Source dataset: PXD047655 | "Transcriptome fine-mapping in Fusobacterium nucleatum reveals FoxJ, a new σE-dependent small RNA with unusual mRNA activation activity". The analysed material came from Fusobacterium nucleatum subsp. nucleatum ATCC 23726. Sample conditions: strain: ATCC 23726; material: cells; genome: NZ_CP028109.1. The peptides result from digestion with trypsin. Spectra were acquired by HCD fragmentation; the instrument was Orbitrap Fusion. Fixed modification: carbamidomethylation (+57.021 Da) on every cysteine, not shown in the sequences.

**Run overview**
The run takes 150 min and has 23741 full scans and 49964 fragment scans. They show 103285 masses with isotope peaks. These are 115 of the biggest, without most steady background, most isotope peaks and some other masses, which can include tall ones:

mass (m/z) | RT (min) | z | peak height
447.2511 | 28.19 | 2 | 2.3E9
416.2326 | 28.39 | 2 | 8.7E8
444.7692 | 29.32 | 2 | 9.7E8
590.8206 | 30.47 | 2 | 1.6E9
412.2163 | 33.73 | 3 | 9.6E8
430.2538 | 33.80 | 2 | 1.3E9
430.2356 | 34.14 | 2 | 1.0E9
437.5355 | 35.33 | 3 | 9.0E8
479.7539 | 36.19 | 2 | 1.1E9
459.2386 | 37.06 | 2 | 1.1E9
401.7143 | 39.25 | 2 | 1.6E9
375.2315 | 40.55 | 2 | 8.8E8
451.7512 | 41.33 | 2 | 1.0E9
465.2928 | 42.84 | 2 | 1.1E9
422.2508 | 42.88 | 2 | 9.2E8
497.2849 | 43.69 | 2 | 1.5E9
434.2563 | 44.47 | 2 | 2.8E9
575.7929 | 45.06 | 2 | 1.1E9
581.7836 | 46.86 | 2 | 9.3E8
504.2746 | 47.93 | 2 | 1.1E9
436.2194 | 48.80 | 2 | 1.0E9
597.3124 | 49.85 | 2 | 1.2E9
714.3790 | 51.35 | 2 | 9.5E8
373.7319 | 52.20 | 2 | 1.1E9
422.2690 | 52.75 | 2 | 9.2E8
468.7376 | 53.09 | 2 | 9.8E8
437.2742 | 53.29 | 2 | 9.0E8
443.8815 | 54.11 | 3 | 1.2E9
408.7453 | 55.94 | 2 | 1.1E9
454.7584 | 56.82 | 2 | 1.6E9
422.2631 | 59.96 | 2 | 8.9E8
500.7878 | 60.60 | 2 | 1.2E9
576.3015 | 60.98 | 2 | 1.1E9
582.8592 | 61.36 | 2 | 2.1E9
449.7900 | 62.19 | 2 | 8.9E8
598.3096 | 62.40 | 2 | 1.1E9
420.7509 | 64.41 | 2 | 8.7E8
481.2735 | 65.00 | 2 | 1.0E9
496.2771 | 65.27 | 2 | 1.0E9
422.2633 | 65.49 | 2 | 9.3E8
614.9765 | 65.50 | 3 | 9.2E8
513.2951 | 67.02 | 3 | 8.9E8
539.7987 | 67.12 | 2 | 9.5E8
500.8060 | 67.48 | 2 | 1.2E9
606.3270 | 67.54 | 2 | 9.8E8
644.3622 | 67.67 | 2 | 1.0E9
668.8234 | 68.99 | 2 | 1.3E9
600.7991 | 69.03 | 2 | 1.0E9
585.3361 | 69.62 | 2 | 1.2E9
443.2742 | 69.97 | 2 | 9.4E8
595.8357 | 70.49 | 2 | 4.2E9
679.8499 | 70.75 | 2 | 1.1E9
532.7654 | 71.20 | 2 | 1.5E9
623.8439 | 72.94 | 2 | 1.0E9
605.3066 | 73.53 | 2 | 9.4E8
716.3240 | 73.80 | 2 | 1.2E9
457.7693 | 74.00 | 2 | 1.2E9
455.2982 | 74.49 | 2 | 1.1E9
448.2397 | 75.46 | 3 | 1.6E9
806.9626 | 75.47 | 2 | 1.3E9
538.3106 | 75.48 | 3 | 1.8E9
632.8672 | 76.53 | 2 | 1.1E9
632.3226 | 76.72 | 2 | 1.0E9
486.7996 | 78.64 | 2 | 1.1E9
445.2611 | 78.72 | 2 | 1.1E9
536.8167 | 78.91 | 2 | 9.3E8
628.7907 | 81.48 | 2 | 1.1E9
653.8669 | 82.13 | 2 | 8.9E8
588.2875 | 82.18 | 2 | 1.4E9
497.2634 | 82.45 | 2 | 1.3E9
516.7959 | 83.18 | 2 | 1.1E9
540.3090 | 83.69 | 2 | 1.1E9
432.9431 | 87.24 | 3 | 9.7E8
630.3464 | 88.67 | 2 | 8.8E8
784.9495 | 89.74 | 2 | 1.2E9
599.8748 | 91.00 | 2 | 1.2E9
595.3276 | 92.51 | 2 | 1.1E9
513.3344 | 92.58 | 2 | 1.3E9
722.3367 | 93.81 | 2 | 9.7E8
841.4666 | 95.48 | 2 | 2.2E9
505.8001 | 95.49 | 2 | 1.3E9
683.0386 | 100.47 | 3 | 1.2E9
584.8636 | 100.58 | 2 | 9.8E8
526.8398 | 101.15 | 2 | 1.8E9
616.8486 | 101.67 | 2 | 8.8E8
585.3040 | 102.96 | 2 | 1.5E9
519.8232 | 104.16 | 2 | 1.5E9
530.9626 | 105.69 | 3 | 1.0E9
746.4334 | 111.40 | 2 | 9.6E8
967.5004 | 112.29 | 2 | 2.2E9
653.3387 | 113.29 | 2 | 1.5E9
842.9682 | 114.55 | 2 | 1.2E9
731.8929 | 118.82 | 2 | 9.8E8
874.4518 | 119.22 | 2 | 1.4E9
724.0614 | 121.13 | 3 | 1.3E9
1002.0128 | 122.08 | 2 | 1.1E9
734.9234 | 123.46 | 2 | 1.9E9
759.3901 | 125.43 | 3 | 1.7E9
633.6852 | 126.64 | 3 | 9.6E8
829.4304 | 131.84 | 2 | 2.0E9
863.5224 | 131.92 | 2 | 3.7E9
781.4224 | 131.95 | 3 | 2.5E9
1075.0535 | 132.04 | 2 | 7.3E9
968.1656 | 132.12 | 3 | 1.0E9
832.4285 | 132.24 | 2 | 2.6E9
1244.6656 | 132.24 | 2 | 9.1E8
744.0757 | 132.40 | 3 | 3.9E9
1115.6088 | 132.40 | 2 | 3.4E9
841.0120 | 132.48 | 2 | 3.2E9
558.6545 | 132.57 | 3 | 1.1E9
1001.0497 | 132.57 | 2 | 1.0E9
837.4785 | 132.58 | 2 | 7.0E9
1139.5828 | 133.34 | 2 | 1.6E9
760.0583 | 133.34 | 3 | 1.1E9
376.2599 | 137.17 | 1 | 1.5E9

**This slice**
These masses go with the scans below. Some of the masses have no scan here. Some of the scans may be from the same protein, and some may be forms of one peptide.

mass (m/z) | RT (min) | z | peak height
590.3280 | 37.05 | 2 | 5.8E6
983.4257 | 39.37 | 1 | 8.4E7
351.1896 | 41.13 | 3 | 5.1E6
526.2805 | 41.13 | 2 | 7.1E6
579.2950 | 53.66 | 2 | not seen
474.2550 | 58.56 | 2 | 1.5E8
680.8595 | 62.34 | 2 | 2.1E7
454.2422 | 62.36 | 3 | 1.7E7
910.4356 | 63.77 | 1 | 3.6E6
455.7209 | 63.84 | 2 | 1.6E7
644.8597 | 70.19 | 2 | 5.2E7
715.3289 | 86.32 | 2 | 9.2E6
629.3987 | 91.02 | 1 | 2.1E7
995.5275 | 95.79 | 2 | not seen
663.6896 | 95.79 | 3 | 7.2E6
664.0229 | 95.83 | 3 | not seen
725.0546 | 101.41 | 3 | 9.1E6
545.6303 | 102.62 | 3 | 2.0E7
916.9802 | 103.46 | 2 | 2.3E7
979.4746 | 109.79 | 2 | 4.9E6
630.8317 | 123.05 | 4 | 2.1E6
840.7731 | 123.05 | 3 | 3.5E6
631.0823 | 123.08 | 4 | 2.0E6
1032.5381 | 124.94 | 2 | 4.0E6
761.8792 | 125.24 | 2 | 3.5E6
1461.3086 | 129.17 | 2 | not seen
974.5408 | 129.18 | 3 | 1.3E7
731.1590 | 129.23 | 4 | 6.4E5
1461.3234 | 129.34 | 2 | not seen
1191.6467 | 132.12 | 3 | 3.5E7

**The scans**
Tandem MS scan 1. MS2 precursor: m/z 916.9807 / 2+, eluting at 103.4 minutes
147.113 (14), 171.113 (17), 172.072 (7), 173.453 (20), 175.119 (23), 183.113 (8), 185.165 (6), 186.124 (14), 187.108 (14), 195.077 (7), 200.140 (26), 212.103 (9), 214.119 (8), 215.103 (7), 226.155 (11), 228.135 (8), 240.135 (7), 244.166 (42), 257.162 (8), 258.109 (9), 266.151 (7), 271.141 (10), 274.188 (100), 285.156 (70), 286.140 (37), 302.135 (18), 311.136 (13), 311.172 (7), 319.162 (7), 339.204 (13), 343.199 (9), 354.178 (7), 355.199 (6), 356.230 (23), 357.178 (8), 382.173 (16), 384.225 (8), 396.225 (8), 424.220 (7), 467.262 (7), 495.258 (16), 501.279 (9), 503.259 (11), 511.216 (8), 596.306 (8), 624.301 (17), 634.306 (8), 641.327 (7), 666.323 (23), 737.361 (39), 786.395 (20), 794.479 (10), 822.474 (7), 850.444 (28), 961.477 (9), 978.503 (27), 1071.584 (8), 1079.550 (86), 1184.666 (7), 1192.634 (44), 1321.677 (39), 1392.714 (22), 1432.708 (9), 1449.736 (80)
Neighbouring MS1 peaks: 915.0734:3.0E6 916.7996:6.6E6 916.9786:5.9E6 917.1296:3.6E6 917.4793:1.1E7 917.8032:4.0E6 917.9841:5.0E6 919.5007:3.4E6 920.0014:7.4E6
Assigned peaks:
175.119,y1
274.188,y2
503.259,y4
666.323,y5
737.361,y6
850.444,y7
978.503,y8
1079.550,y9
1192.634,y10
1321.677,y11
1392.714,y12
1449.736,y13
171.113,b2
285.156,b3
384.225,b4
641.327,b7
961.477,y8-NH3
1432.708,y13-NH3
424.220,b5-NH3
495.258,b6-NH3
624.301,b7-NH3
257.162,a3
356.230,a4
172.072,internal GN
186.124,internal NV-CO
187.108,internal DV-CO
214.119,internal NV
215.103,internal DV
228.135,internal VGA
258.109,internal GAE
271.141,internal GNV
343.199,internal ITQ
357.178,internal VGAE
First choice: LGNVGAEITQLAYNDVR
Confidence in the match: 99%
Could also be: none close
From: Replicative DNA helicase (dnaB, D5RCV0)

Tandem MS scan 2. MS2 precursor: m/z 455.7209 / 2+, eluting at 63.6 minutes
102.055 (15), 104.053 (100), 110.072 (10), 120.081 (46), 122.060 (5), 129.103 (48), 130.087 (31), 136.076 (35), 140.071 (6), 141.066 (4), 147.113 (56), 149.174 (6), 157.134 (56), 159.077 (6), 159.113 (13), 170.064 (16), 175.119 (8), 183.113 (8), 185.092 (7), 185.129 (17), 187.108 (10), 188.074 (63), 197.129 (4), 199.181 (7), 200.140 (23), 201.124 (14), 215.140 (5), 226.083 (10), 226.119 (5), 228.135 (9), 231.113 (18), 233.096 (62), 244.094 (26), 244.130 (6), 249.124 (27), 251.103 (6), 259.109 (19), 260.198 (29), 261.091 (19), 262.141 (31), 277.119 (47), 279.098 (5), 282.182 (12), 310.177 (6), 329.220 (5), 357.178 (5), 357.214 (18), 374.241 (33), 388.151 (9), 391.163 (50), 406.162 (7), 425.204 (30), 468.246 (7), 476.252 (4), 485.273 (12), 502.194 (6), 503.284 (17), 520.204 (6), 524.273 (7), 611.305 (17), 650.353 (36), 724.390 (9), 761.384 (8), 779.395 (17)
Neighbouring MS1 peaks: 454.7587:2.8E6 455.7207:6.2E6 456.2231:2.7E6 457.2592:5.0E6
Assigned peaks:
147.113,y1
260.198,y2
374.241,y3
503.284,y4
650.353,y5
779.395,y6
261.091,b2
129.103,y1-H2O
130.087,y1-NH3
357.214,y3-NH3
485.273,y4-H2O
761.384,y6-H2O
233.096,a2
357.178,internal ENL
388.151,internal EFE-H2O
391.163,internal FEN
406.162,internal EFE
520.204,internal EFEN
102.055,imm(E)
104.053,imm(M)
120.081,imm(F)
First choice: MEFENLK
Confidence in the match: 99%
Could also be: none close
From: Replicative DNA helicase (dnaB, D5RCV0)
Probably mixed in: ALISVYDK, charge 2, m/z 454.76; its peaks: b2 185.129, y2 262.141, y3 425.204, y4 524.273, y5 611.305, y6 724.390

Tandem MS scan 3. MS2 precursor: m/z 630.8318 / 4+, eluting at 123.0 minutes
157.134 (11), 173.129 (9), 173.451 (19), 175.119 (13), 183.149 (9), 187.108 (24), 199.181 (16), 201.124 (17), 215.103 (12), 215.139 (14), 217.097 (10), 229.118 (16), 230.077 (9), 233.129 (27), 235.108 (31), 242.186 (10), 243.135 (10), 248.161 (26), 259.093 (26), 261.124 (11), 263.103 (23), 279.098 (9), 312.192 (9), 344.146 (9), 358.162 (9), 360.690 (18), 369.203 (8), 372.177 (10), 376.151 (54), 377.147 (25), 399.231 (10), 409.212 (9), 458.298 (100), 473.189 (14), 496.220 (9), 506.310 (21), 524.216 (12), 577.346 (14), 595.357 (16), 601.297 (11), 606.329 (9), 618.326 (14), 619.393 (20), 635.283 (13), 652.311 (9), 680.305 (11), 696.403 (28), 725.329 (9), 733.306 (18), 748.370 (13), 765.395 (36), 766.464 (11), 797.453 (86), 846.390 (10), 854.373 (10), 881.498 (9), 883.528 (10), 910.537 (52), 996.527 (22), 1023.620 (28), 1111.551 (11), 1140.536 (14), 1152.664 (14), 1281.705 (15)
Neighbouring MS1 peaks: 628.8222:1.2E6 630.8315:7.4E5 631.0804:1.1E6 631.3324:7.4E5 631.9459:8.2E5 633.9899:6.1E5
Assigned peaks:
248.161,y2
458.298,y4
595.357,y5
696.403,y6
797.453,y7
399.231,y7++
910.537,y8
1023.620,y9
1152.664,y10
1281.705,y11
242.186,b2
618.326,b5
765.395,b6
1140.536,b9
577.346,y5-H2O
601.297,b5-NH3
748.370,b6-NH3
187.108,internal DV-CO
201.124,internal VE-CO
215.103,internal DV
215.139,internal IT
229.118,internal VE
230.077,internal DN
233.129,internal PY-CO
235.108,internal FD-CO
243.135,internal EL
259.093,internal EE
261.124,internal PY
263.103,internal FD
279.098,internal YD
312.192,internal PLT
344.146,internal DVE
358.162,internal VEE
372.177,internal EEL
376.151,internal PYD
377.147,internal FDN
473.189,internal DVEE
524.216,internal FDNF
733.306,internal PYDVEE
First choice: IKFDNFPYDVEELITTHPLTK
Confidence in the match: 99%
Could also be: none close
From: Uncharacterized protein (HMPREF0397_1600, D5REG5)

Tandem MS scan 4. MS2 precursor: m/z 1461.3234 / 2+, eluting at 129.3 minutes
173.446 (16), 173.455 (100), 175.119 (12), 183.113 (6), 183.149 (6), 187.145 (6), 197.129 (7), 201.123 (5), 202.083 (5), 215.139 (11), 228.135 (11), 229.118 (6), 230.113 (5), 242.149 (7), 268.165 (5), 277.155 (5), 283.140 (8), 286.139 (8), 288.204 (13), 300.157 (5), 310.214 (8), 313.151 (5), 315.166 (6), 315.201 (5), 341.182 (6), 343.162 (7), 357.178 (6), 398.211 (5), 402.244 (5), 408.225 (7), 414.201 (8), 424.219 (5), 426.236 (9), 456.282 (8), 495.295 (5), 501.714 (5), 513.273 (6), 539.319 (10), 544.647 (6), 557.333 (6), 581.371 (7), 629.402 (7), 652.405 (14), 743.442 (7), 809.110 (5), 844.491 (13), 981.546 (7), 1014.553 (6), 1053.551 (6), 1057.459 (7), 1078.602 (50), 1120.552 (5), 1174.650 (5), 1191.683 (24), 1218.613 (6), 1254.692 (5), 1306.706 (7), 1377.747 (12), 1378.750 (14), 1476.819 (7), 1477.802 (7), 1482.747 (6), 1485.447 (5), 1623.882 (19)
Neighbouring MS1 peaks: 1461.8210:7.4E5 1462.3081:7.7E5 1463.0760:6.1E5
Assigned peaks:
175.119,y1
288.204,y2
629.402,y5
743.442,y6
844.491,y7
981.546,y8
1078.602,y9
1191.683,y10
1306.706,y11
1377.747,y12
1476.819,y13
1623.882,y14
215.139,b2
557.333,b6
1174.650,y10-NH3
197.129,b2-H2O
310.214,b3-H2O
539.319,b6-H2O
652.405,b7-H2O
187.145,a2
230.113,internal ATG
286.139,internal VAD
300.157,internal ADL
315.166,internal LSN
1378.750,y12 isotope
First choice: LTIATGILSNSNIFVADLPHTNVLEIR
Confidence in the match: 90%
Could also be: none close
From: Replicative DNA helicase (dnaB, D5RCV0)

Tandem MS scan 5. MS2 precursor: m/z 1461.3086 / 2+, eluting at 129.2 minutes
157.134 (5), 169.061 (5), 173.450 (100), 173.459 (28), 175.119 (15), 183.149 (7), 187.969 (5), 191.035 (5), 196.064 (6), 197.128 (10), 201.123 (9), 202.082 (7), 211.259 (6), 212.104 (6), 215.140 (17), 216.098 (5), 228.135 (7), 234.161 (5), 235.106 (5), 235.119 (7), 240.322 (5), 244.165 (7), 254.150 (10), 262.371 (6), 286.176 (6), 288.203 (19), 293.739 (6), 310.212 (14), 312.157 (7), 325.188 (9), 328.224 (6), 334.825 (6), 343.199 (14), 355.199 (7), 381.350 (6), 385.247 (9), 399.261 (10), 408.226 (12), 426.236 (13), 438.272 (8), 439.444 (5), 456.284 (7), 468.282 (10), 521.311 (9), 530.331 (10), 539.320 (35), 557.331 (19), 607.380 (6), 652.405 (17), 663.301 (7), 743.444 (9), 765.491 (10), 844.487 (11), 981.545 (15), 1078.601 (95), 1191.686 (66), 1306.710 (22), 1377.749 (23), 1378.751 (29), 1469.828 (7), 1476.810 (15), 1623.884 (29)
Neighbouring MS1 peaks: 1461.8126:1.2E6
The same precursor as scan 4 and at about the same time. Recurring here: scan 4's y7, y8, y9, y10, y11, y12, y13 and y14.
Assigned peaks:
175.119,y1
288.203,y2
530.331,y4
743.444,y6
844.487,y7
981.545,y8
1078.601,y9
1191.686,y10
1306.710,y11
1377.749,y12
1476.810,y13
1623.884,y14
215.140,b2
328.224,b3
399.261,b4
557.331,b6
197.128,b2-H2O
310.212,b3-H2O
539.320,b6-H2O
652.405,b7-H2O
765.491,b8-H2O
201.123,internal LS
202.082,internal SN
216.098,internal TN
228.135,internal NI
235.119,internal PH
286.176,internal TIA
343.199,internal IATG
385.247,internal TGIL
1378.751,y12 isotope
First choice: LTIATGILSNSNIFVADLPHTNVLEIR
Confidence in the match: 98%
Could also be: none close
From: Replicative DNA helicase (dnaB, D5RCV0)

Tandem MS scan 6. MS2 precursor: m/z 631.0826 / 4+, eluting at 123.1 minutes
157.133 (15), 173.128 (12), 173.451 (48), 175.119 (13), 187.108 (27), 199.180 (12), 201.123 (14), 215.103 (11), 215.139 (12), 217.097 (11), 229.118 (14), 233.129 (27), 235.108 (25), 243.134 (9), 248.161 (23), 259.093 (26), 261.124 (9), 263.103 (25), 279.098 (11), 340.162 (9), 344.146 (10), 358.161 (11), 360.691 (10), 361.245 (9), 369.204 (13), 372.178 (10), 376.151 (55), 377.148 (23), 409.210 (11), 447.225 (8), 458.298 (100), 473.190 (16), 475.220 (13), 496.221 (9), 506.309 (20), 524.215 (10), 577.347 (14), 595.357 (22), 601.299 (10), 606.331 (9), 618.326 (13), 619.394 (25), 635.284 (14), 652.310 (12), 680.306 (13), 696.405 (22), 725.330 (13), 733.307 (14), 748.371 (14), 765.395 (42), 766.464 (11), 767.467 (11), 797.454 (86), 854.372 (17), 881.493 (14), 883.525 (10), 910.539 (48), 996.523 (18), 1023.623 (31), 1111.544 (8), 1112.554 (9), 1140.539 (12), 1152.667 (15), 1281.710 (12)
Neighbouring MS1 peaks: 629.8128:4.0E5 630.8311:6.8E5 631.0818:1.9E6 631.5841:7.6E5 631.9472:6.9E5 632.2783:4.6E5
Assigned peaks:
248.161,y2
361.245,y3
458.298,y4
595.357,y5
696.405,y6
797.454,y7
910.539,y8
1023.623,y9
1152.667,y10
1281.710,y11
618.326,b5
765.395,b6
1140.539,b9
577.347,y5-H2O
601.299,b5-NH3
748.371,b6-NH3
340.162,internal TTH
344.146,internal DVE
358.161,internal VEE
372.178,internal EEL
376.151,internal PYD
377.148,internal FDN
473.190,internal DVEE
475.220,internal PYDV
524.215,internal FDNF
733.307,internal PYDVEE
First choice: IKFDNFPYDVEELITTHPLTK isolated at M+1
Confidence in the match: 99%
Could also be: none close
From: Uncharacterized protein (HMPREF0397_1600, D5REG5)

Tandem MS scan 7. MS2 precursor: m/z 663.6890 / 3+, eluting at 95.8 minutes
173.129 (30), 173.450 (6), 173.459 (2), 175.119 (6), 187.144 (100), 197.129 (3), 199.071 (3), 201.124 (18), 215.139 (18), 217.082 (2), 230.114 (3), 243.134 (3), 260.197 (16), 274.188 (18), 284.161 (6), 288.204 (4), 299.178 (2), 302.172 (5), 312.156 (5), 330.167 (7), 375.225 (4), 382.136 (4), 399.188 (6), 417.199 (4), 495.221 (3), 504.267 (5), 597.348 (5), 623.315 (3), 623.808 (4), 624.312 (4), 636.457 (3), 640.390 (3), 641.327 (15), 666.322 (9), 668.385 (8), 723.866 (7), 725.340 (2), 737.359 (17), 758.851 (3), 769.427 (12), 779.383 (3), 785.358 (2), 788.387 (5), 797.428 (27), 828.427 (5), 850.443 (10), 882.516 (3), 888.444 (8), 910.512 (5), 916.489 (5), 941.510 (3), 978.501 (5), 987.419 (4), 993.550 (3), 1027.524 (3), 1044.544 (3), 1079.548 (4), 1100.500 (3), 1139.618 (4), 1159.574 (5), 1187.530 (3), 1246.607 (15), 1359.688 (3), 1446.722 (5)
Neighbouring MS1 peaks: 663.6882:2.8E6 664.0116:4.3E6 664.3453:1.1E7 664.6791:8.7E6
Relative to scan 1, the neutral mass is about 156.10 Da heavier. The peaks in common include scan 1's y1, y2, y5, y6, y7, y8 and y9. Moved by the same mass: scan 1's b7 to 797.428 (b8 here).
Assigned peaks:
175.119,y1
274.188,y2
666.322,y5
737.359,y6
850.443,y7
978.501,y8
1079.548,y9
597.348,b6
299.178,b6++
668.385,b7
797.428,b8
910.512,b9
1139.618,b11
993.550,b10-H2O
640.390,a7
769.427,a8
882.516,a9
First choice: RLGNVGAEITQLAYNDVR
Confidence in the match: 99%
Could also be: none close
From: Replicative DNA helicase (dnaB, D5RCV0)
Probably mixed in: TISLESLSDQFKHEDLK, charge 3, m/z 664.01; its peaks: b2 215.139, y2 260.197, b3 302.172, y3 375.225, y4 504.267, y5 641.327, y7 916.489, y8 1044.544, y9 1159.574, y10 1246.607, y11 1359.688, y12 1446.722

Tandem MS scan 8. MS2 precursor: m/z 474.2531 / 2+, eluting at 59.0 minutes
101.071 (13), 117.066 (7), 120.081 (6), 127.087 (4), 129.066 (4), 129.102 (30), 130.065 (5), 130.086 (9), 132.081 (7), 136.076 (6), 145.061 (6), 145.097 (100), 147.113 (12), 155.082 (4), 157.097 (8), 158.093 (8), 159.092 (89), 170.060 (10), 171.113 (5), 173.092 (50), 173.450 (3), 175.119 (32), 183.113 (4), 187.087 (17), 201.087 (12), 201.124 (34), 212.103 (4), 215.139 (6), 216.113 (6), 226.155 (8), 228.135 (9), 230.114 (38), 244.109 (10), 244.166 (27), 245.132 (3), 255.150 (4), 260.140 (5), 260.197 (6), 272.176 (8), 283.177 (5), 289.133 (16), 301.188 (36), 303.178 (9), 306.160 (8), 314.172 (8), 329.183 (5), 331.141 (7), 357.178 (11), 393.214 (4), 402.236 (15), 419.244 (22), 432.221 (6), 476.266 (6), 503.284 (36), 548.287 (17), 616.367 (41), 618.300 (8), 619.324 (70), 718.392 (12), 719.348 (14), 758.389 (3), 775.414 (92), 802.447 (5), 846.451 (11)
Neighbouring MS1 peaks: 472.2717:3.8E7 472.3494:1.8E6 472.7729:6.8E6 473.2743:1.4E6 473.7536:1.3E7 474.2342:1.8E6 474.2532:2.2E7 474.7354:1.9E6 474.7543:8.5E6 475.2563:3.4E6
Assigned peaks:
175.119,y1
306.160,y2
419.244,y3
548.287,y4
619.324,y5
718.392,y6
775.414,y7
846.451,y8
173.092,b2
230.114,b3
329.183,b4
158.093,y1-NH3
289.133,y2-NH3
758.389,y7-NH3
155.082,b2-H2O
212.103,b3-H2O
145.097,a2
101.071,internal AG-CO
129.066,internal AG
129.102,internal GV-CO
157.097,internal GV
171.113,internal VA
201.087,internal AE
228.135,internal AGV
245.132,internal IM
314.172,internal AEI
357.178,internal GVAE
First choice: TAGVAEIMR
Confidence in the match: 99%
Could also be: none close
From: Replicative DNA helicase (dnaB, D5RCV0)
Probably mixed in: SGWITTGPK, charge 2, m/z 473.75; its peaks: b2 145.061, y1 147.113, y2 244.166, y3 301.188, b3 331.141, y4 402.236, y5 503.284, y6 616.367, y7 802.447

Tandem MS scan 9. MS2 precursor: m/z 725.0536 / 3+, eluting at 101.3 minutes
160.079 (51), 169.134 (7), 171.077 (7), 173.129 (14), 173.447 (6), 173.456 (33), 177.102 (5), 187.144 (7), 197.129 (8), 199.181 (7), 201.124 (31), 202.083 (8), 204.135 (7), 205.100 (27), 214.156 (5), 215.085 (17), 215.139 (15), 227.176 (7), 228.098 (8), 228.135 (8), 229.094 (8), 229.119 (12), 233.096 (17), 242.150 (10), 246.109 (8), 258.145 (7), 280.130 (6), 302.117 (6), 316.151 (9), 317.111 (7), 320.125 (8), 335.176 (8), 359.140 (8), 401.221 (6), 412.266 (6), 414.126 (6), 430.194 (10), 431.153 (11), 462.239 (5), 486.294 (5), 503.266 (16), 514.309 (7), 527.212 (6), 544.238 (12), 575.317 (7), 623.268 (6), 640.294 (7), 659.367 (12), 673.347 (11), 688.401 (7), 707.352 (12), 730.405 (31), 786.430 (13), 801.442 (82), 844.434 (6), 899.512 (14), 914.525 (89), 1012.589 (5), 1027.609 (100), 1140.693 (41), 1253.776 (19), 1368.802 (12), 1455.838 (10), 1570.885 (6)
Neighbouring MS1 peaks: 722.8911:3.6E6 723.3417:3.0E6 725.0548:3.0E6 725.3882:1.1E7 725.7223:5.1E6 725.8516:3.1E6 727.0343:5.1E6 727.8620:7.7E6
Assigned peaks:
204.135,y2
335.176,y3
503.266,y5
659.367,y6
730.405,y7
801.442,y8
401.221,y8++
914.525,y9
1027.609,y10
514.309,y10++
1140.693,y11
1253.776,y12
1368.802,y13
1455.838,y14
233.096,b2
320.125,b3
215.085,b2-H2O
302.117,b3-H2O
359.140,b4-H2O
205.100,a2
199.181,internal LI-CO
201.124,internal DL-CO
202.083,internal NS
227.176,internal LI
228.098,internal TSG-H2O
228.135,internal LN
229.094,internal NN
229.119,internal DL
246.109,internal TSG
258.145,internal SGL
316.151,internal SDL
317.111,internal NSD
412.266,internal LAAR
430.194,internal NSDL
431.153,internal NNSD
First choice: MTSGLNNSDLIILAARPAMGK
Confidence in the match: 99%
Could also be: none close
From: Replicative DNA helicase (dnaB, D5RCV0)

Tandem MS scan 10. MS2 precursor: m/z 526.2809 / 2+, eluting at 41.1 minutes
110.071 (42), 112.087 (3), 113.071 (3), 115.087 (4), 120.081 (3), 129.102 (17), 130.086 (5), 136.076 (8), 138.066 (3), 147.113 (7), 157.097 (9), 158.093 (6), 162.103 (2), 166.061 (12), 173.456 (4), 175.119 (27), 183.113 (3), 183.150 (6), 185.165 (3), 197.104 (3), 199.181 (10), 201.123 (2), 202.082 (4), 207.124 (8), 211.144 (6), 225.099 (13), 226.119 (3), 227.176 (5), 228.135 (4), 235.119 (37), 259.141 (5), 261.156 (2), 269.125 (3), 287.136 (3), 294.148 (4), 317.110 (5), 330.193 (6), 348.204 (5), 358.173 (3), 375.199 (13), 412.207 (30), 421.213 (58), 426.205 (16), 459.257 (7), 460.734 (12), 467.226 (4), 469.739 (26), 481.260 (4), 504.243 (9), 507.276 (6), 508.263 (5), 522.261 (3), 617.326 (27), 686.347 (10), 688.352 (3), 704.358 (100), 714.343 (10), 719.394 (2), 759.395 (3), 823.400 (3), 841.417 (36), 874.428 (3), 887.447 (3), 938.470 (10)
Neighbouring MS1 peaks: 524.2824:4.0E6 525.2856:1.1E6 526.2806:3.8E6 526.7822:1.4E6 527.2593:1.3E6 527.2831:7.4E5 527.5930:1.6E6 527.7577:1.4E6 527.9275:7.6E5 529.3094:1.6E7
Assigned peaks:
175.119,y1
375.199,y3
504.243,y4
617.326,y5
704.358,y6
841.417,y7
421.213,y7++
938.470,y8
469.739,y8++
211.144,b2
348.204,b3
158.093,y1-NH3
287.136,y2-NH3
358.173,y3-NH3
686.347,y6-H2O
823.400,y7-H2O
412.207,y7-H2O++
460.734,y8-H2O++
330.193,b3-H2O
183.150,a2
183.113,internal SL-H2O
197.104,internal HS-CO
201.123,internal SL
207.124,internal PH-CO
225.099,internal HS
235.119,internal PH
467.226,internal HSLE
110.071,imm(H)
112.087,imm(R-NH3)
First choice: IPHSLEAER
Confidence in the match: 99%
Could also be: none close
From: Replicative DNA helicase (dnaB, D5RCV0)

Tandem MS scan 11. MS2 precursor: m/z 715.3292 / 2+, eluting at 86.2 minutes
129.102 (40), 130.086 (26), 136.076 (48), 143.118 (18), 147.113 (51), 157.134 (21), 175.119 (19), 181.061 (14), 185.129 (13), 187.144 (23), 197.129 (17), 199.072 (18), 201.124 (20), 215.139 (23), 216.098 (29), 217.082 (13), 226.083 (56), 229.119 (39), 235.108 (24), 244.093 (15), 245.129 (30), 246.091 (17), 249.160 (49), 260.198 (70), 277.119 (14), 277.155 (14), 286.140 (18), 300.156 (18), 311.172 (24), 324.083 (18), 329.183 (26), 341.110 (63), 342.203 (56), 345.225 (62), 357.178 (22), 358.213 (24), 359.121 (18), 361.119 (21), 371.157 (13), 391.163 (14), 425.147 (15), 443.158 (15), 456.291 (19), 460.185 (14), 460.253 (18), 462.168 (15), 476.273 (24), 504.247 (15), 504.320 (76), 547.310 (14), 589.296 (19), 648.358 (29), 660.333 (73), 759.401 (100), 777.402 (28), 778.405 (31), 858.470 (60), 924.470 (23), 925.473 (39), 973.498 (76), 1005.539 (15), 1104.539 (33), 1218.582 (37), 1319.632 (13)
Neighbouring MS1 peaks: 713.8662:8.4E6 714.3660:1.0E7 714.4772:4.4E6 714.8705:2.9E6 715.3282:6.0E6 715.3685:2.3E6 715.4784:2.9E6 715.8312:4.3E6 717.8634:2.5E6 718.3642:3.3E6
Assigned peaks:
147.113,y1
260.198,y2
476.273,y4
547.310,y5
648.358,y6
777.402,y7
924.470,y8
244.093,b2
359.121,b3
129.102,y1-H2O
130.086,y1-NH3
226.083,b2-H2O
341.110,b3-H2O
216.098,a2
First choice: ENDFFETASEIK
Confidence in the match: 99%
Could also be: none close
From: Uncharacterized protein (HMPREF0397_1600, D5REG5)

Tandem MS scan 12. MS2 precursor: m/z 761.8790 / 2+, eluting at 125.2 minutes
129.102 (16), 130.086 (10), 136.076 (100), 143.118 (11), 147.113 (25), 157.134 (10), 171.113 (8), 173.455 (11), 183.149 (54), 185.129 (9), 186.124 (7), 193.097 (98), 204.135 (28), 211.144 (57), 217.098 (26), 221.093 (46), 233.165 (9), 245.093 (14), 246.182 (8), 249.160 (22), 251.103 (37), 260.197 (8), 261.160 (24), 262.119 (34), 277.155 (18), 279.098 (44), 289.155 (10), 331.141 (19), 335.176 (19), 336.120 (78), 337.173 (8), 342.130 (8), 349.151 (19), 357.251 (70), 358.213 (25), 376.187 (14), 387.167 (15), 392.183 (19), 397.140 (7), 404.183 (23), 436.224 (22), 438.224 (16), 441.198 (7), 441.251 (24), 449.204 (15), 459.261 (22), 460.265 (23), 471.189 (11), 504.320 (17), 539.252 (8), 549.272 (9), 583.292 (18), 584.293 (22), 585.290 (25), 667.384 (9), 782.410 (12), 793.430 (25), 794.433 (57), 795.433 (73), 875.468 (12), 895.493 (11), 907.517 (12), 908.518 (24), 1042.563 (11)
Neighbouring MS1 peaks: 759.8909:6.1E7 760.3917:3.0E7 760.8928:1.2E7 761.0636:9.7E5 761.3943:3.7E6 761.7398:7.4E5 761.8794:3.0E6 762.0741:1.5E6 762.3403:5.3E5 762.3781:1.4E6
Assigned peaks:
147.113,y1
260.197,y2
357.251,y3
504.320,y4
667.384,y5
782.410,y6
895.493,y7
1042.563,y8
262.119,b2
349.151,b3
129.102,y1-H2O
130.086,y1-NH3
245.093,b2-NH3
331.141,b3-H2O
358.213,internal FPI
376.187,internal FLD
392.183,internal LDY
539.252,internal FLDY
136.076,imm(Y)
First choice: FNSMFLDYFPIK isolated at M+1
Confidence in the match: 99%
Could also be: none close
From: Uncharacterized protein (HMPREF0397_1600, D5REG5)

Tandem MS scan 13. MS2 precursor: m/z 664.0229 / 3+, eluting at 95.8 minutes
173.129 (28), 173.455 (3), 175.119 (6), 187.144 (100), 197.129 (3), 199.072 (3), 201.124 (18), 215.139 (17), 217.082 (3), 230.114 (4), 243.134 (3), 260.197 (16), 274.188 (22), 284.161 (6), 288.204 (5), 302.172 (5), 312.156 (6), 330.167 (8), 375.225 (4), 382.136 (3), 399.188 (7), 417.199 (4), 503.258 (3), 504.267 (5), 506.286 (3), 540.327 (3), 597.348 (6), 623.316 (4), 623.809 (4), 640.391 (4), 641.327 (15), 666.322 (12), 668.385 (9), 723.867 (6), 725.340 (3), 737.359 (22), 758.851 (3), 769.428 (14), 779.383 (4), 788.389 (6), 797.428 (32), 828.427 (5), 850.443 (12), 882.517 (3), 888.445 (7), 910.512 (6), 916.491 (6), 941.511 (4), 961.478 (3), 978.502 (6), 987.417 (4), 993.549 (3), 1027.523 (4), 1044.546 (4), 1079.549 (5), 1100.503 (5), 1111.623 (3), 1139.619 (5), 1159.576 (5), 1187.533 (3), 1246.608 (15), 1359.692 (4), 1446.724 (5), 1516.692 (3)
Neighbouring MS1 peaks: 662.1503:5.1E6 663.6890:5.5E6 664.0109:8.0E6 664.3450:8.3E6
Assigned peaks:
175.119,y1
274.188,y2
503.258,y4
666.322,y5
737.359,y6
850.443,y7
978.502,y8
1079.549,y9
540.327,b5
597.348,b6
668.385,b7
797.428,b8
910.512,b9
506.286,b10++
1139.619,b11
961.478,y8-NH3
993.549,b10-H2O
640.391,a7
769.428,a8
882.517,a9
1111.623,a11
First choice: RLGNVGAEITQLAYNDVR isolated at M+1
Confidence in the match: 99%
Could also be: none close
From: Replicative DNA helicase (dnaB, D5RCV0)

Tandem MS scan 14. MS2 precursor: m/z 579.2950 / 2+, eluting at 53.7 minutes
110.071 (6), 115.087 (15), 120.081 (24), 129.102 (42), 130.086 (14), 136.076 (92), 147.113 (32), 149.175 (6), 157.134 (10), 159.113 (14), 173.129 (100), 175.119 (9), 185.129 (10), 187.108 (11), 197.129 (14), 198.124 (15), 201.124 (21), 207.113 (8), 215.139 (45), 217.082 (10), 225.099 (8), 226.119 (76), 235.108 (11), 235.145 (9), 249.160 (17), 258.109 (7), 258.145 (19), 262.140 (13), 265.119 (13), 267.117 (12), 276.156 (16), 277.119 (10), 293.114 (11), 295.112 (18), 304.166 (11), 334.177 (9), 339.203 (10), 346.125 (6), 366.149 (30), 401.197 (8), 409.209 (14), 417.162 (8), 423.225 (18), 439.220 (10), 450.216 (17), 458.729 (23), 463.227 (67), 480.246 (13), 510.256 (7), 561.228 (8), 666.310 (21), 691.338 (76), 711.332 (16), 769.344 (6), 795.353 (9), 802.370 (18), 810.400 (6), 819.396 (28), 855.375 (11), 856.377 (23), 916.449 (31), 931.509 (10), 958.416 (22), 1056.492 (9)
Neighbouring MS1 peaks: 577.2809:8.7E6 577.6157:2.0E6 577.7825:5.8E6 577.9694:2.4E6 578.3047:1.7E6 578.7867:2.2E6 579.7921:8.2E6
Assigned peaks:
147.113,y1
711.332,y6
810.400,y7
185.129,b2
129.102,y1-H2O
130.086,y1-NH3
258.145,y2-NH3
157.134,a2
136.076,imm(Y)
First choice: IAYVGTDYQK
Confidence in the match: 90%
Could also be: none close
From: Catabolite control protein A (ccpA, D5RBC5)
Probably mixed in: TVYEGEAFDK, charge 2, m/z 579.77; its peaks: b2 201.124, y2 262.140, y3 409.209, y4 480.246, y6 666.310, y7 795.353, y8 958.416

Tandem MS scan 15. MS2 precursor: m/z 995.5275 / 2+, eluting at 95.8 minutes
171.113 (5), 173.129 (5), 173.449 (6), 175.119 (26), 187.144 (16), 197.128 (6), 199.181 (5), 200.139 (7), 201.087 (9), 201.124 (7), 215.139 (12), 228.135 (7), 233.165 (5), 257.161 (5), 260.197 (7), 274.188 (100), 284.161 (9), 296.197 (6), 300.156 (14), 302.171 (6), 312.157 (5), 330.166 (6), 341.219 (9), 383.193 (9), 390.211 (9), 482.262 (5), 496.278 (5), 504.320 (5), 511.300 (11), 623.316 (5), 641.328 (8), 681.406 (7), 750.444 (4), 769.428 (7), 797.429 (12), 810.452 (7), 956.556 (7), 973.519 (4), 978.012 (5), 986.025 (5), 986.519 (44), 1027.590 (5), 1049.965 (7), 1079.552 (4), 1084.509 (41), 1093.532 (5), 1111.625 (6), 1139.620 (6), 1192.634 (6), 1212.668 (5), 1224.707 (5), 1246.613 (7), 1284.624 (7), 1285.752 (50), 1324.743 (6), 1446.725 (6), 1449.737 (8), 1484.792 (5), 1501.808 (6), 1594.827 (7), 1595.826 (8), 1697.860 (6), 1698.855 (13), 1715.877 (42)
Assigned peaks:
175.119,y1
274.188,y2
1079.552,y9
1192.634,y10
1449.737,y13
797.429,b8
1139.620,b11
1715.877,b16
257.161,y2-NH3
1697.860,b16-H2O
1698.855,b16-NH3
769.428,a8
1111.625,a11
986.025,precursor-H2O++
986.519,precursor-NH3++
228.135,internal VGA
First choice: RLGNVGAEITQLAYNDVR isolated at M+1
Confidence in the match: 85%
Could also be: none close
From: Replicative DNA helicase (dnaB, D5RCV0)

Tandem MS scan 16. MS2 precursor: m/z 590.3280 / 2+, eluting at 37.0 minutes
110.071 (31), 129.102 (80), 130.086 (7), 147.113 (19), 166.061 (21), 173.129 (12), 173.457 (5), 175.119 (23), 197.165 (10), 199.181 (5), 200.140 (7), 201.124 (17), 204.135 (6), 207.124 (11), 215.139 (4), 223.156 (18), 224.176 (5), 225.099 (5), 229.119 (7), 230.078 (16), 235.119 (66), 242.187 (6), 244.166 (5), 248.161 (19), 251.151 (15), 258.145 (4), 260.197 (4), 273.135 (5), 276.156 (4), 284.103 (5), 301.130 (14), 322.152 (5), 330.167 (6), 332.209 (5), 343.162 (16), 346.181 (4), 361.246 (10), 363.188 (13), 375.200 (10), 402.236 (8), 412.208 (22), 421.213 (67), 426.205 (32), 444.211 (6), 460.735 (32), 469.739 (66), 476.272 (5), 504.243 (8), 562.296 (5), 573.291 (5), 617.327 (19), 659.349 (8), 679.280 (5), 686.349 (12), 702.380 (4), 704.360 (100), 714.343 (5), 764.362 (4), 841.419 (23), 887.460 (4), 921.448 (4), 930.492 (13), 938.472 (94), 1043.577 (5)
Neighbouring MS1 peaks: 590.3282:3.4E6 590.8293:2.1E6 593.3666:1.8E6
Against scan 10, the neutral mass is about 128.09 Da heavier. The peaks in common include that scan's y3, y4, y5, y6, y7, y7++, y8 and y8++.
Assigned peaks:
175.119,y1
375.200,y3
504.243,y4
617.327,y5
704.360,y6
841.419,y7
421.213,y7++
938.472,y8
469.739,y8++
242.187,b2
686.349,y6-H2O
412.208,y7-H2O++
921.448,y8-NH3
460.735,y8-H2O++
224.176,b2-H2O
173.129,internal SL-CO
201.124,internal SL
207.124,internal PH-CO
225.099,internal HS
235.119,internal PH
322.152,internal PHS
330.167,internal SLE
110.071,imm(H)
First choice: KIPHSLEAER
Confidence in the match: 99%
Could also be: none close
From: Replicative DNA helicase (dnaB, D5RCV0)

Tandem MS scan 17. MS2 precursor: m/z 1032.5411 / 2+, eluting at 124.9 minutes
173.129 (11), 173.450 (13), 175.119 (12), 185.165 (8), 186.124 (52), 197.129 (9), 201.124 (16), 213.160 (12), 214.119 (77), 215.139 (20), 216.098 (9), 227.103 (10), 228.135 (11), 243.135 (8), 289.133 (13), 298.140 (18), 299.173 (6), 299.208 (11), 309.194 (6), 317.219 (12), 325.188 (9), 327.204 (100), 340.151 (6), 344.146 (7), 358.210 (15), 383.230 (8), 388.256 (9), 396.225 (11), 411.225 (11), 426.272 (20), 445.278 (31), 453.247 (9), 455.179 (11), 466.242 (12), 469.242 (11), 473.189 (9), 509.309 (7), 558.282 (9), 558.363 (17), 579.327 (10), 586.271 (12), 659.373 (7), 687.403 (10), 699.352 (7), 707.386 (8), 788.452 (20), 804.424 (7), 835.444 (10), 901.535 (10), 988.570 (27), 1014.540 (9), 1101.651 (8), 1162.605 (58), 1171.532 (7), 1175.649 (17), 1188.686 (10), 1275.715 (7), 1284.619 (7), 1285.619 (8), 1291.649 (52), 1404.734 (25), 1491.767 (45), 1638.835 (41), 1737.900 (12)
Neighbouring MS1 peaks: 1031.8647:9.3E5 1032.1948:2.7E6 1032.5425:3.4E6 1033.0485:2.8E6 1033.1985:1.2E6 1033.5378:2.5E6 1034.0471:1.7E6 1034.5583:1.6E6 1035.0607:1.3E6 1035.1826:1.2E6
Assigned peaks:
175.119,y1
466.242,y3
579.327,y4
707.386,y5
835.444,y6
1162.605,y9
1291.649,y10
1404.734,y11
1491.767,y12
1638.835,y13
1737.900,y14
214.119,b2
327.204,b3
426.272,b4
1014.540,y8-NH3
309.194,b3-H2O
186.124,a2
299.208,a3
173.129,internal SL-CO
185.165,internal VL-CO
197.129,internal PV
201.124,internal SL
213.160,internal VL
215.139,internal LE-CO
228.135,internal VQ
243.135,internal LE
325.188,internal PVQ
453.247,internal PVQQ
First choice: NVLVFSLEMPVQQLYQR
Confidence in the match: 90%
Could also be: none close
From: Replicative DNA helicase (dnaB, D5RCV0)

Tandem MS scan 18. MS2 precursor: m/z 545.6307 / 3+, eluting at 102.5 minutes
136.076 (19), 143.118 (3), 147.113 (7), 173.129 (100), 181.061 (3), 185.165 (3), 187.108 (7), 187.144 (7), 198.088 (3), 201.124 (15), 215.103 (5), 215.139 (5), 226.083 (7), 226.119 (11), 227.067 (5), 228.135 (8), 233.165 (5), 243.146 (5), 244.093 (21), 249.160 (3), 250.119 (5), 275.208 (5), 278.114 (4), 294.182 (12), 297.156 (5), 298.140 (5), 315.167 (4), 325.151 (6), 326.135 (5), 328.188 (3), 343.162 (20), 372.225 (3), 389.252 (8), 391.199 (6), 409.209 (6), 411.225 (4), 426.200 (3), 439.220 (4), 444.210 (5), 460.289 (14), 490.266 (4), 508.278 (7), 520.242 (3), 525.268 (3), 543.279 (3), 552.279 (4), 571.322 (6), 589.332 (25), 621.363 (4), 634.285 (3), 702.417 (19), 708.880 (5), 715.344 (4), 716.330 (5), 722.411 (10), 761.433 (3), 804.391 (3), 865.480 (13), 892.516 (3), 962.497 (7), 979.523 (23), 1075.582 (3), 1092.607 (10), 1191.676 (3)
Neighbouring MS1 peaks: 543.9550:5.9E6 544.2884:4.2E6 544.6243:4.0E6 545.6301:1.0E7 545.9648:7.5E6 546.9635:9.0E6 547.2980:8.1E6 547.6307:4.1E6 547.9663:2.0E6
Assigned peaks:
147.113,y1
275.208,y2
389.252,y3
460.289,y4
589.332,y5
702.417,y6
865.480,y7
979.523,y8
490.266,y8++
1092.607,y9
1191.676,y10
201.124,b2
444.210,b4
543.279,b5
372.225,y3-NH3
571.322,y5-H2O
962.497,y8-NH3
1075.582,y9-NH3
708.880,y12-H2O++
426.200,b4-H2O
525.268,b5-H2O
173.129,a2
187.108,internal DV-CO
215.103,internal DV
228.135,internal VQ
243.146,internal NK
244.093,internal QD
250.119,internal NY-CO
278.114,internal NY
328.188,internal DVI
343.162,internal VQD
391.199,internal INY
520.242,internal NYIE
136.076,imm(Y)
First choice: TVQDVINYIEANKK
Confidence in the match: 99%
Could also be: none close
From: Acyl carrier protein (acpP, Q8RGX5)

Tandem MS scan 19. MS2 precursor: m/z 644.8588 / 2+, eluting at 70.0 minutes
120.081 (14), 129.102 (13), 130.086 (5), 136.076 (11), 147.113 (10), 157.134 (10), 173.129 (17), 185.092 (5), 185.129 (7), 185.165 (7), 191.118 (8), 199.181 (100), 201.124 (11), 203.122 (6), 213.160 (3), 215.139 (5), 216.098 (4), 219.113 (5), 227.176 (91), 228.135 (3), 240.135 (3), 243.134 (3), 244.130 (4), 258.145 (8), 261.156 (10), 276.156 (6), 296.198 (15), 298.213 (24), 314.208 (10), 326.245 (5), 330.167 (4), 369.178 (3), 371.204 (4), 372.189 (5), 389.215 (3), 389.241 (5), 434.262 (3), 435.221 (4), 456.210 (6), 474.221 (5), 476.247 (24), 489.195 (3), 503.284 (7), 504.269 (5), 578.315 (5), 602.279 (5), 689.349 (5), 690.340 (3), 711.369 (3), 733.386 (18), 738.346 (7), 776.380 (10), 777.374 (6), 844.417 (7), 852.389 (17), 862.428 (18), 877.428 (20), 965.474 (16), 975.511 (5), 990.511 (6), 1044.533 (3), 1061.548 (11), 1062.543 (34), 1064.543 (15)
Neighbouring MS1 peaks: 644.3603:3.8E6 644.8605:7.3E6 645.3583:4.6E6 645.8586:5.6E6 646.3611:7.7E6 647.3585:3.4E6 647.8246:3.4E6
Assigned peaks:
147.113,y1
261.156,y2
389.215,y3
476.247,y4
733.386,y7
862.428,y8
975.511,y9
1062.543,y10
227.176,b2
314.208,b3
129.102,y1-H2O
130.086,y1-NH3
244.130,y2-NH3
371.204,y3-H2O
372.189,y3-NH3
844.417,y8-H2O
1044.533,y10-H2O
296.198,b3-H2O
199.181,a2
173.129,internal LS-CO
201.124,internal LS
215.139,internal IE-CO
216.098,internal SQ
240.135,internal SGI-H2O
243.134,internal IE
258.145,internal SGI
330.167,internal SIE
First choice: LLSIESGISQNK
Confidence in the match: 99%
Could also be: none close
From: Replicative DNA helicase (dnaB, D5RCV0)

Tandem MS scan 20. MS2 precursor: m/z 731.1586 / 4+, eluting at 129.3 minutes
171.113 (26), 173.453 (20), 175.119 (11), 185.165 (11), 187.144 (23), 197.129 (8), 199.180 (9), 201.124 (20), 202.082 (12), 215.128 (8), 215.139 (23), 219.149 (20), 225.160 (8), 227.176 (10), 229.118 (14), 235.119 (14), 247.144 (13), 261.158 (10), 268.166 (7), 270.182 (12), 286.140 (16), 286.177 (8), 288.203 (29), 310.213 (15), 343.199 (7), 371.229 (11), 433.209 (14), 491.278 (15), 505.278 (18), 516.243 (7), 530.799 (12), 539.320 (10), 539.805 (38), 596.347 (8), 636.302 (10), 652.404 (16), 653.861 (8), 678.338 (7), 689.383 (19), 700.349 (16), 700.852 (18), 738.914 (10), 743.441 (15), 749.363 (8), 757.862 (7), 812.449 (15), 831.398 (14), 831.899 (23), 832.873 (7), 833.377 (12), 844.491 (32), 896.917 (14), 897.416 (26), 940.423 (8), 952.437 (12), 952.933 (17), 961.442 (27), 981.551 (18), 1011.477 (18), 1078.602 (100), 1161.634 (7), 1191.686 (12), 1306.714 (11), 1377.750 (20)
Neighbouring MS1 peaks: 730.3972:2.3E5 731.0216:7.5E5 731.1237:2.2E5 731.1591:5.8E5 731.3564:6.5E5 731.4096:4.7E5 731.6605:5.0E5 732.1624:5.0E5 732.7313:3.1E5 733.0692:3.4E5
Same neutral mass as scan 5, in a different charge state and at about the same time. Recurring here: scan 5's y2, y6, y7, y8, y9, y10, y11 and y12.
Assigned peaks:
175.119,y1
288.203,y2
743.441,y6
844.491,y7
981.551,y8
491.278,y8++
1078.602,y9
539.805,y9++
1191.686,y10
596.347,y10++
1306.714,y11
653.861,y11++
1377.750,y12
689.383,y12++
738.914,y13++
812.449,y14++
215.139,b2
530.799,y9-H2O++
197.129,b2-H2O
310.213,b3-H2O
539.320,b6-H2O
652.404,b7-H2O
187.144,a2
171.113,internal GI
199.180,internal IL-CO
201.124,internal LS
202.082,internal SN
219.149,internal FV-CO
227.176,internal IL
229.118,internal DL
235.119,internal PH
247.144,internal FV
261.158,internal IF
268.166,internal TIA-H2O
286.140,internal VAD
286.177,internal TIA
343.199,internal IATG
371.229,internal GILS
433.209,internal FVAD
First choice: LTIATGILSNSNIFVADLPHTNVLEIR
Confidence in the match: 90%
Could also be: none close
From: Replicative DNA helicase (dnaB, D5RCV0)

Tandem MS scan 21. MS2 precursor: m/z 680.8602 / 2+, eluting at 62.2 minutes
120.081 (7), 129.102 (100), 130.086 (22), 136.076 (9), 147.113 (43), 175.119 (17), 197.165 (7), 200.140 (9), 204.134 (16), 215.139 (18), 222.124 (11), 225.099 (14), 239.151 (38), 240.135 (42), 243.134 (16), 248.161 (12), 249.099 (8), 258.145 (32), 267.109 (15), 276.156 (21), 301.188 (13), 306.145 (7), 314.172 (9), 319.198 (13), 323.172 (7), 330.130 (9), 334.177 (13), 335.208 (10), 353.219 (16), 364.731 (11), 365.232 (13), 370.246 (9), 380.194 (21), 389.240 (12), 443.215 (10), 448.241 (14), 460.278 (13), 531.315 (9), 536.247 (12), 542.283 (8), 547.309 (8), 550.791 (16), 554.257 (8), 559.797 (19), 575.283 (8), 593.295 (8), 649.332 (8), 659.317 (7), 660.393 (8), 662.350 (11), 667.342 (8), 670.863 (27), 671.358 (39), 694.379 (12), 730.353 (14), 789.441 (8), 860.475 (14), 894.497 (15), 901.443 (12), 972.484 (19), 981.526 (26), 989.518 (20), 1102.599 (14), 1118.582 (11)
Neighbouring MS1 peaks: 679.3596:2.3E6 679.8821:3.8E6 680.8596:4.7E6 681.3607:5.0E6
Assigned peaks:
147.113,y1
276.156,y2
389.240,y3
460.278,y4
531.315,y5
694.379,y6
894.497,y8
981.526,y9
1118.582,y10
559.797,y10++
243.134,b2
380.194,b3
554.257,b5
667.342,b6
334.177,b6++
901.443,b8
972.484,b9
129.102,y1-H2O
130.086,y1-NH3
258.145,y2-H2O
550.791,y10-H2O++
536.247,b5-H2O
649.332,b6-H2O
215.139,a2
306.145,internal YAA
314.172,internal AIE
136.076,imm(Y)
First choice: IEHSSIYAAIEK
Confidence in the match: 99%
Could also be: none close
From: Replicative DNA helicase (dnaB, D5RCV0)
Probably mixed in: QKIEAELVEATK, charge 2, m/z 679.88; its peaks: y2 248.161, y3 319.198, b3 370.246, y4 448.241, y5 547.309, y6 660.393, y7 789.441, y8 860.475, y9 989.518, y10 1102.599

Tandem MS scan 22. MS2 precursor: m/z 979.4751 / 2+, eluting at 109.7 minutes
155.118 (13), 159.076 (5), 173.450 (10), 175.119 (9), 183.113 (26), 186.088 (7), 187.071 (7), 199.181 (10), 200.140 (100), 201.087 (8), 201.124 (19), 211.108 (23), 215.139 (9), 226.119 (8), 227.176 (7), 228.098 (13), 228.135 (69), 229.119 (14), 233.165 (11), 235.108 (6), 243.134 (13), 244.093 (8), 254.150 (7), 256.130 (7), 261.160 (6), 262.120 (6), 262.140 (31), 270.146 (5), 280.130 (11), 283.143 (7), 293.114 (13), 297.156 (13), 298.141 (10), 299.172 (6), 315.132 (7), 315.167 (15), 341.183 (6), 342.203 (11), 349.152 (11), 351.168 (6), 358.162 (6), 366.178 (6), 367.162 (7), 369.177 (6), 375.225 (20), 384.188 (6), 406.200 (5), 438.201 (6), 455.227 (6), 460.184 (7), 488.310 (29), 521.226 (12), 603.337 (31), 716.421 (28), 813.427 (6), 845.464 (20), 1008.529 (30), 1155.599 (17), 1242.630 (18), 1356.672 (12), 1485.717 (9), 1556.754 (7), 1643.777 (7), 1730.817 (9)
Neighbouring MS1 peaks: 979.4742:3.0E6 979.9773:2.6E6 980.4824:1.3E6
Assigned peaks:
262.140,y2
375.225,y3
488.310,y4
603.337,y5
716.421,y6
845.464,y7
1008.529,y8
1155.599,y9
1242.630,y10
1356.672,y11
1485.717,y12
1556.754,y13
1643.777,y14
1730.817,y15
228.135,b2
315.167,b3
211.108,b2-NH3
297.156,b3-H2O
298.141,b3-NH3
384.188,b4-H2O
455.227,b5-H2O
200.140,a2
159.076,internal SA
183.113,internal LS-H2O
199.181,internal LL-CO
201.087,internal AE
201.124,internal LS
215.139,internal EL-CO
227.176,internal LL
229.119,internal LD
235.108,internal SF
243.134,internal EL
244.093,internal EN
293.114,internal YE
315.132,internal AEN
342.203,internal LDL
349.152,internal NSF
358.162,internal ELD
406.200,internal YEL
521.226,internal YELD
First choice: NLSSAENSFYELDLLDK
Confidence in the match: 99%
Could also be: none close
From: Uncharacterized protein (HMPREF0397_1600, D5REG5)

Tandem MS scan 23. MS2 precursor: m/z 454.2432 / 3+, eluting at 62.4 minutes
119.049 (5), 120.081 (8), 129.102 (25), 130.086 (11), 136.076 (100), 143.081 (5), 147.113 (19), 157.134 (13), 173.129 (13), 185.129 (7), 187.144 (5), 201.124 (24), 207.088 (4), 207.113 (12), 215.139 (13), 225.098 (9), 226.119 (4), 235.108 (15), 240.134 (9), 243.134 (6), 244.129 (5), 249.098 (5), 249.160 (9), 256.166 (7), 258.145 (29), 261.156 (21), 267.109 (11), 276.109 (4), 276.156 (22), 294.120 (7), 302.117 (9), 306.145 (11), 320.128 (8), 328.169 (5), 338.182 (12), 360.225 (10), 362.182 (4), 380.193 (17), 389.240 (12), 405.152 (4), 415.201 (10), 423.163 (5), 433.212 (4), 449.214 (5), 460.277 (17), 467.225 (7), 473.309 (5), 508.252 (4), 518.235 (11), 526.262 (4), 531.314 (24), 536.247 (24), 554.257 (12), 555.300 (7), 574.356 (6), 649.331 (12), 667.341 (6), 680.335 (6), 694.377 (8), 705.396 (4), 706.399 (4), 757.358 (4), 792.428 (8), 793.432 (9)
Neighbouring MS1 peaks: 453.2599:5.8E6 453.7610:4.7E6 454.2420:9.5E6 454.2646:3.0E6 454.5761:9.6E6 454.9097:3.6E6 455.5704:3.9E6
The same neutral mass as scan 21, in a different charge state and at about the same time. Shared peaks include scan 21's b5, b6, y1, y2, y3, y4, y5 and y6.
Assigned peaks:
147.113,y1
276.156,y2
389.240,y3
460.277,y4
531.314,y5
694.377,y6
243.134,b2
380.193,b3
467.225,b4
554.257,b5
667.341,b6
129.102,y1-H2O
130.086,y1-NH3
258.145,y2-H2O
362.182,b3-H2O
449.214,b4-H2O
536.247,b5-H2O
649.331,b6-H2O
215.139,a2
526.262,a5
143.081,internal AA
157.134,internal AI-CO
185.129,internal AI
207.088,internal HS-H2O
207.113,internal YA-CO
225.098,internal HS
235.108,internal YA
249.098,internal EH-H2O
256.166,internal AAI
267.109,internal EH
306.145,internal YAA
136.076,imm(Y)
First choice: IEHSSIYAAIEK
Confidence in the match: 99%
Could also be: none close
From: Replicative DNA helicase (dnaB, D5RCV0)
Probably mixed in: ISMTLVNK, charge 2, m/z 453.26; its peaks: b2 201.124, y2 261.156, y3 360.225, b4 433.212, y4 473.309, y5 574.356, y6 705.396, y7 792.428

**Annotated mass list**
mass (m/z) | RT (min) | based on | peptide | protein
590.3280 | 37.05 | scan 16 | KIPHSLEAER | dnaB
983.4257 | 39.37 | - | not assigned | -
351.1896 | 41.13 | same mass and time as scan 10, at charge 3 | IPHSLEAER | dnaB
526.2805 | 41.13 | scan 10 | IPHSLEAER | dnaB
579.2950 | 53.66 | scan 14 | IAYVGTDYQK | ccpA
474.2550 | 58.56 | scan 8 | TAGVAEIMR | dnaB
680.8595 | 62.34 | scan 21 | IEHSSIYAAIEK | dnaB
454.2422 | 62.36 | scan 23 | IEHSSIYAAIEK | dnaB
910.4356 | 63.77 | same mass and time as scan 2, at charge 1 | MEFENLK | dnaB
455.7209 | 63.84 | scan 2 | MEFENLK | dnaB
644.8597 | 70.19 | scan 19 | LLSIESGISQNK | dnaB
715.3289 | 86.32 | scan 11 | ENDFFETASEIK | Uncharacterized protein (D5REG5)
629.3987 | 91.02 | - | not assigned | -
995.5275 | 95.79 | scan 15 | RLGNVGAEITQLAYNDVR isolated at M+1 | dnaB
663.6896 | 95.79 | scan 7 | RLGNVGAEITQLAYNDVR | dnaB
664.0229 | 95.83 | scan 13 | RLGNVGAEITQLAYNDVR isolated at M+1 | dnaB
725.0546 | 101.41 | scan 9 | MTSGLNNSDLIILAARPAMGK | dnaB
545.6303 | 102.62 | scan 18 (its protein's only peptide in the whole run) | TVQDVINYIEANKK | acpP (rests on one peptide)
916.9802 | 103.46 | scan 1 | LGNVGAEITQLAYNDVR | dnaB
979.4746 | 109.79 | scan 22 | NLSSAENSFYELDLLDK | Uncharacterized protein (D5REG5)
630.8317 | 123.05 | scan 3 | IKFDNFPYDVEELITTHPLTK | Uncharacterized protein (D5REG5)
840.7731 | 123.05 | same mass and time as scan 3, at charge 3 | IKFDNFPYDVEELITTHPLTK | Uncharacterized protein (D5REG5)
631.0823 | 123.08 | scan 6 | IKFDNFPYDVEELITTHPLTK isolated at M+1 | Uncharacterized protein (D5REG5)
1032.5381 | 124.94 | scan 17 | NVLVFSLEMPVQQLYQR | dnaB
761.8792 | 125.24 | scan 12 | FNSMFLDYFPIK isolated at M+1 | Uncharacterized protein (D5REG5)
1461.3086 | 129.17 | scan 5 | LTIATGILSNSNIFVADLPHTNVLEIR | dnaB
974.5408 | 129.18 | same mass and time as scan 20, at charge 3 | LTIATGILSNSNIFVADLPHTNVLEIR | dnaB
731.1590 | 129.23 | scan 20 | LTIATGILSNSNIFVADLPHTNVLEIR | dnaB
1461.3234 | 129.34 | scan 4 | LTIATGILSNSNIFVADLPHTNVLEIR | dnaB
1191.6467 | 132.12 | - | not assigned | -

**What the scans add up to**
- Scans 1, 2, 4, 5, 7, 8, 9, 10, 13, 15, 16, 17, 19, 20, 21 and 23: 11 peptides of Replicative DNA helicase (dnaB, D5RCV0). These scans cover residues 1-17, 45-56, 116-133, 163-171, 195-215, 232-260 and 274-300 of its 446 residues.
- Scans 3, 6, 11, 12 and 22: 4 peptides of Uncharacterized protein (HMPREF0397_1600, D5REG5). These scans cover residues 37-60, 197-213 and 248-268 of its 292 residues.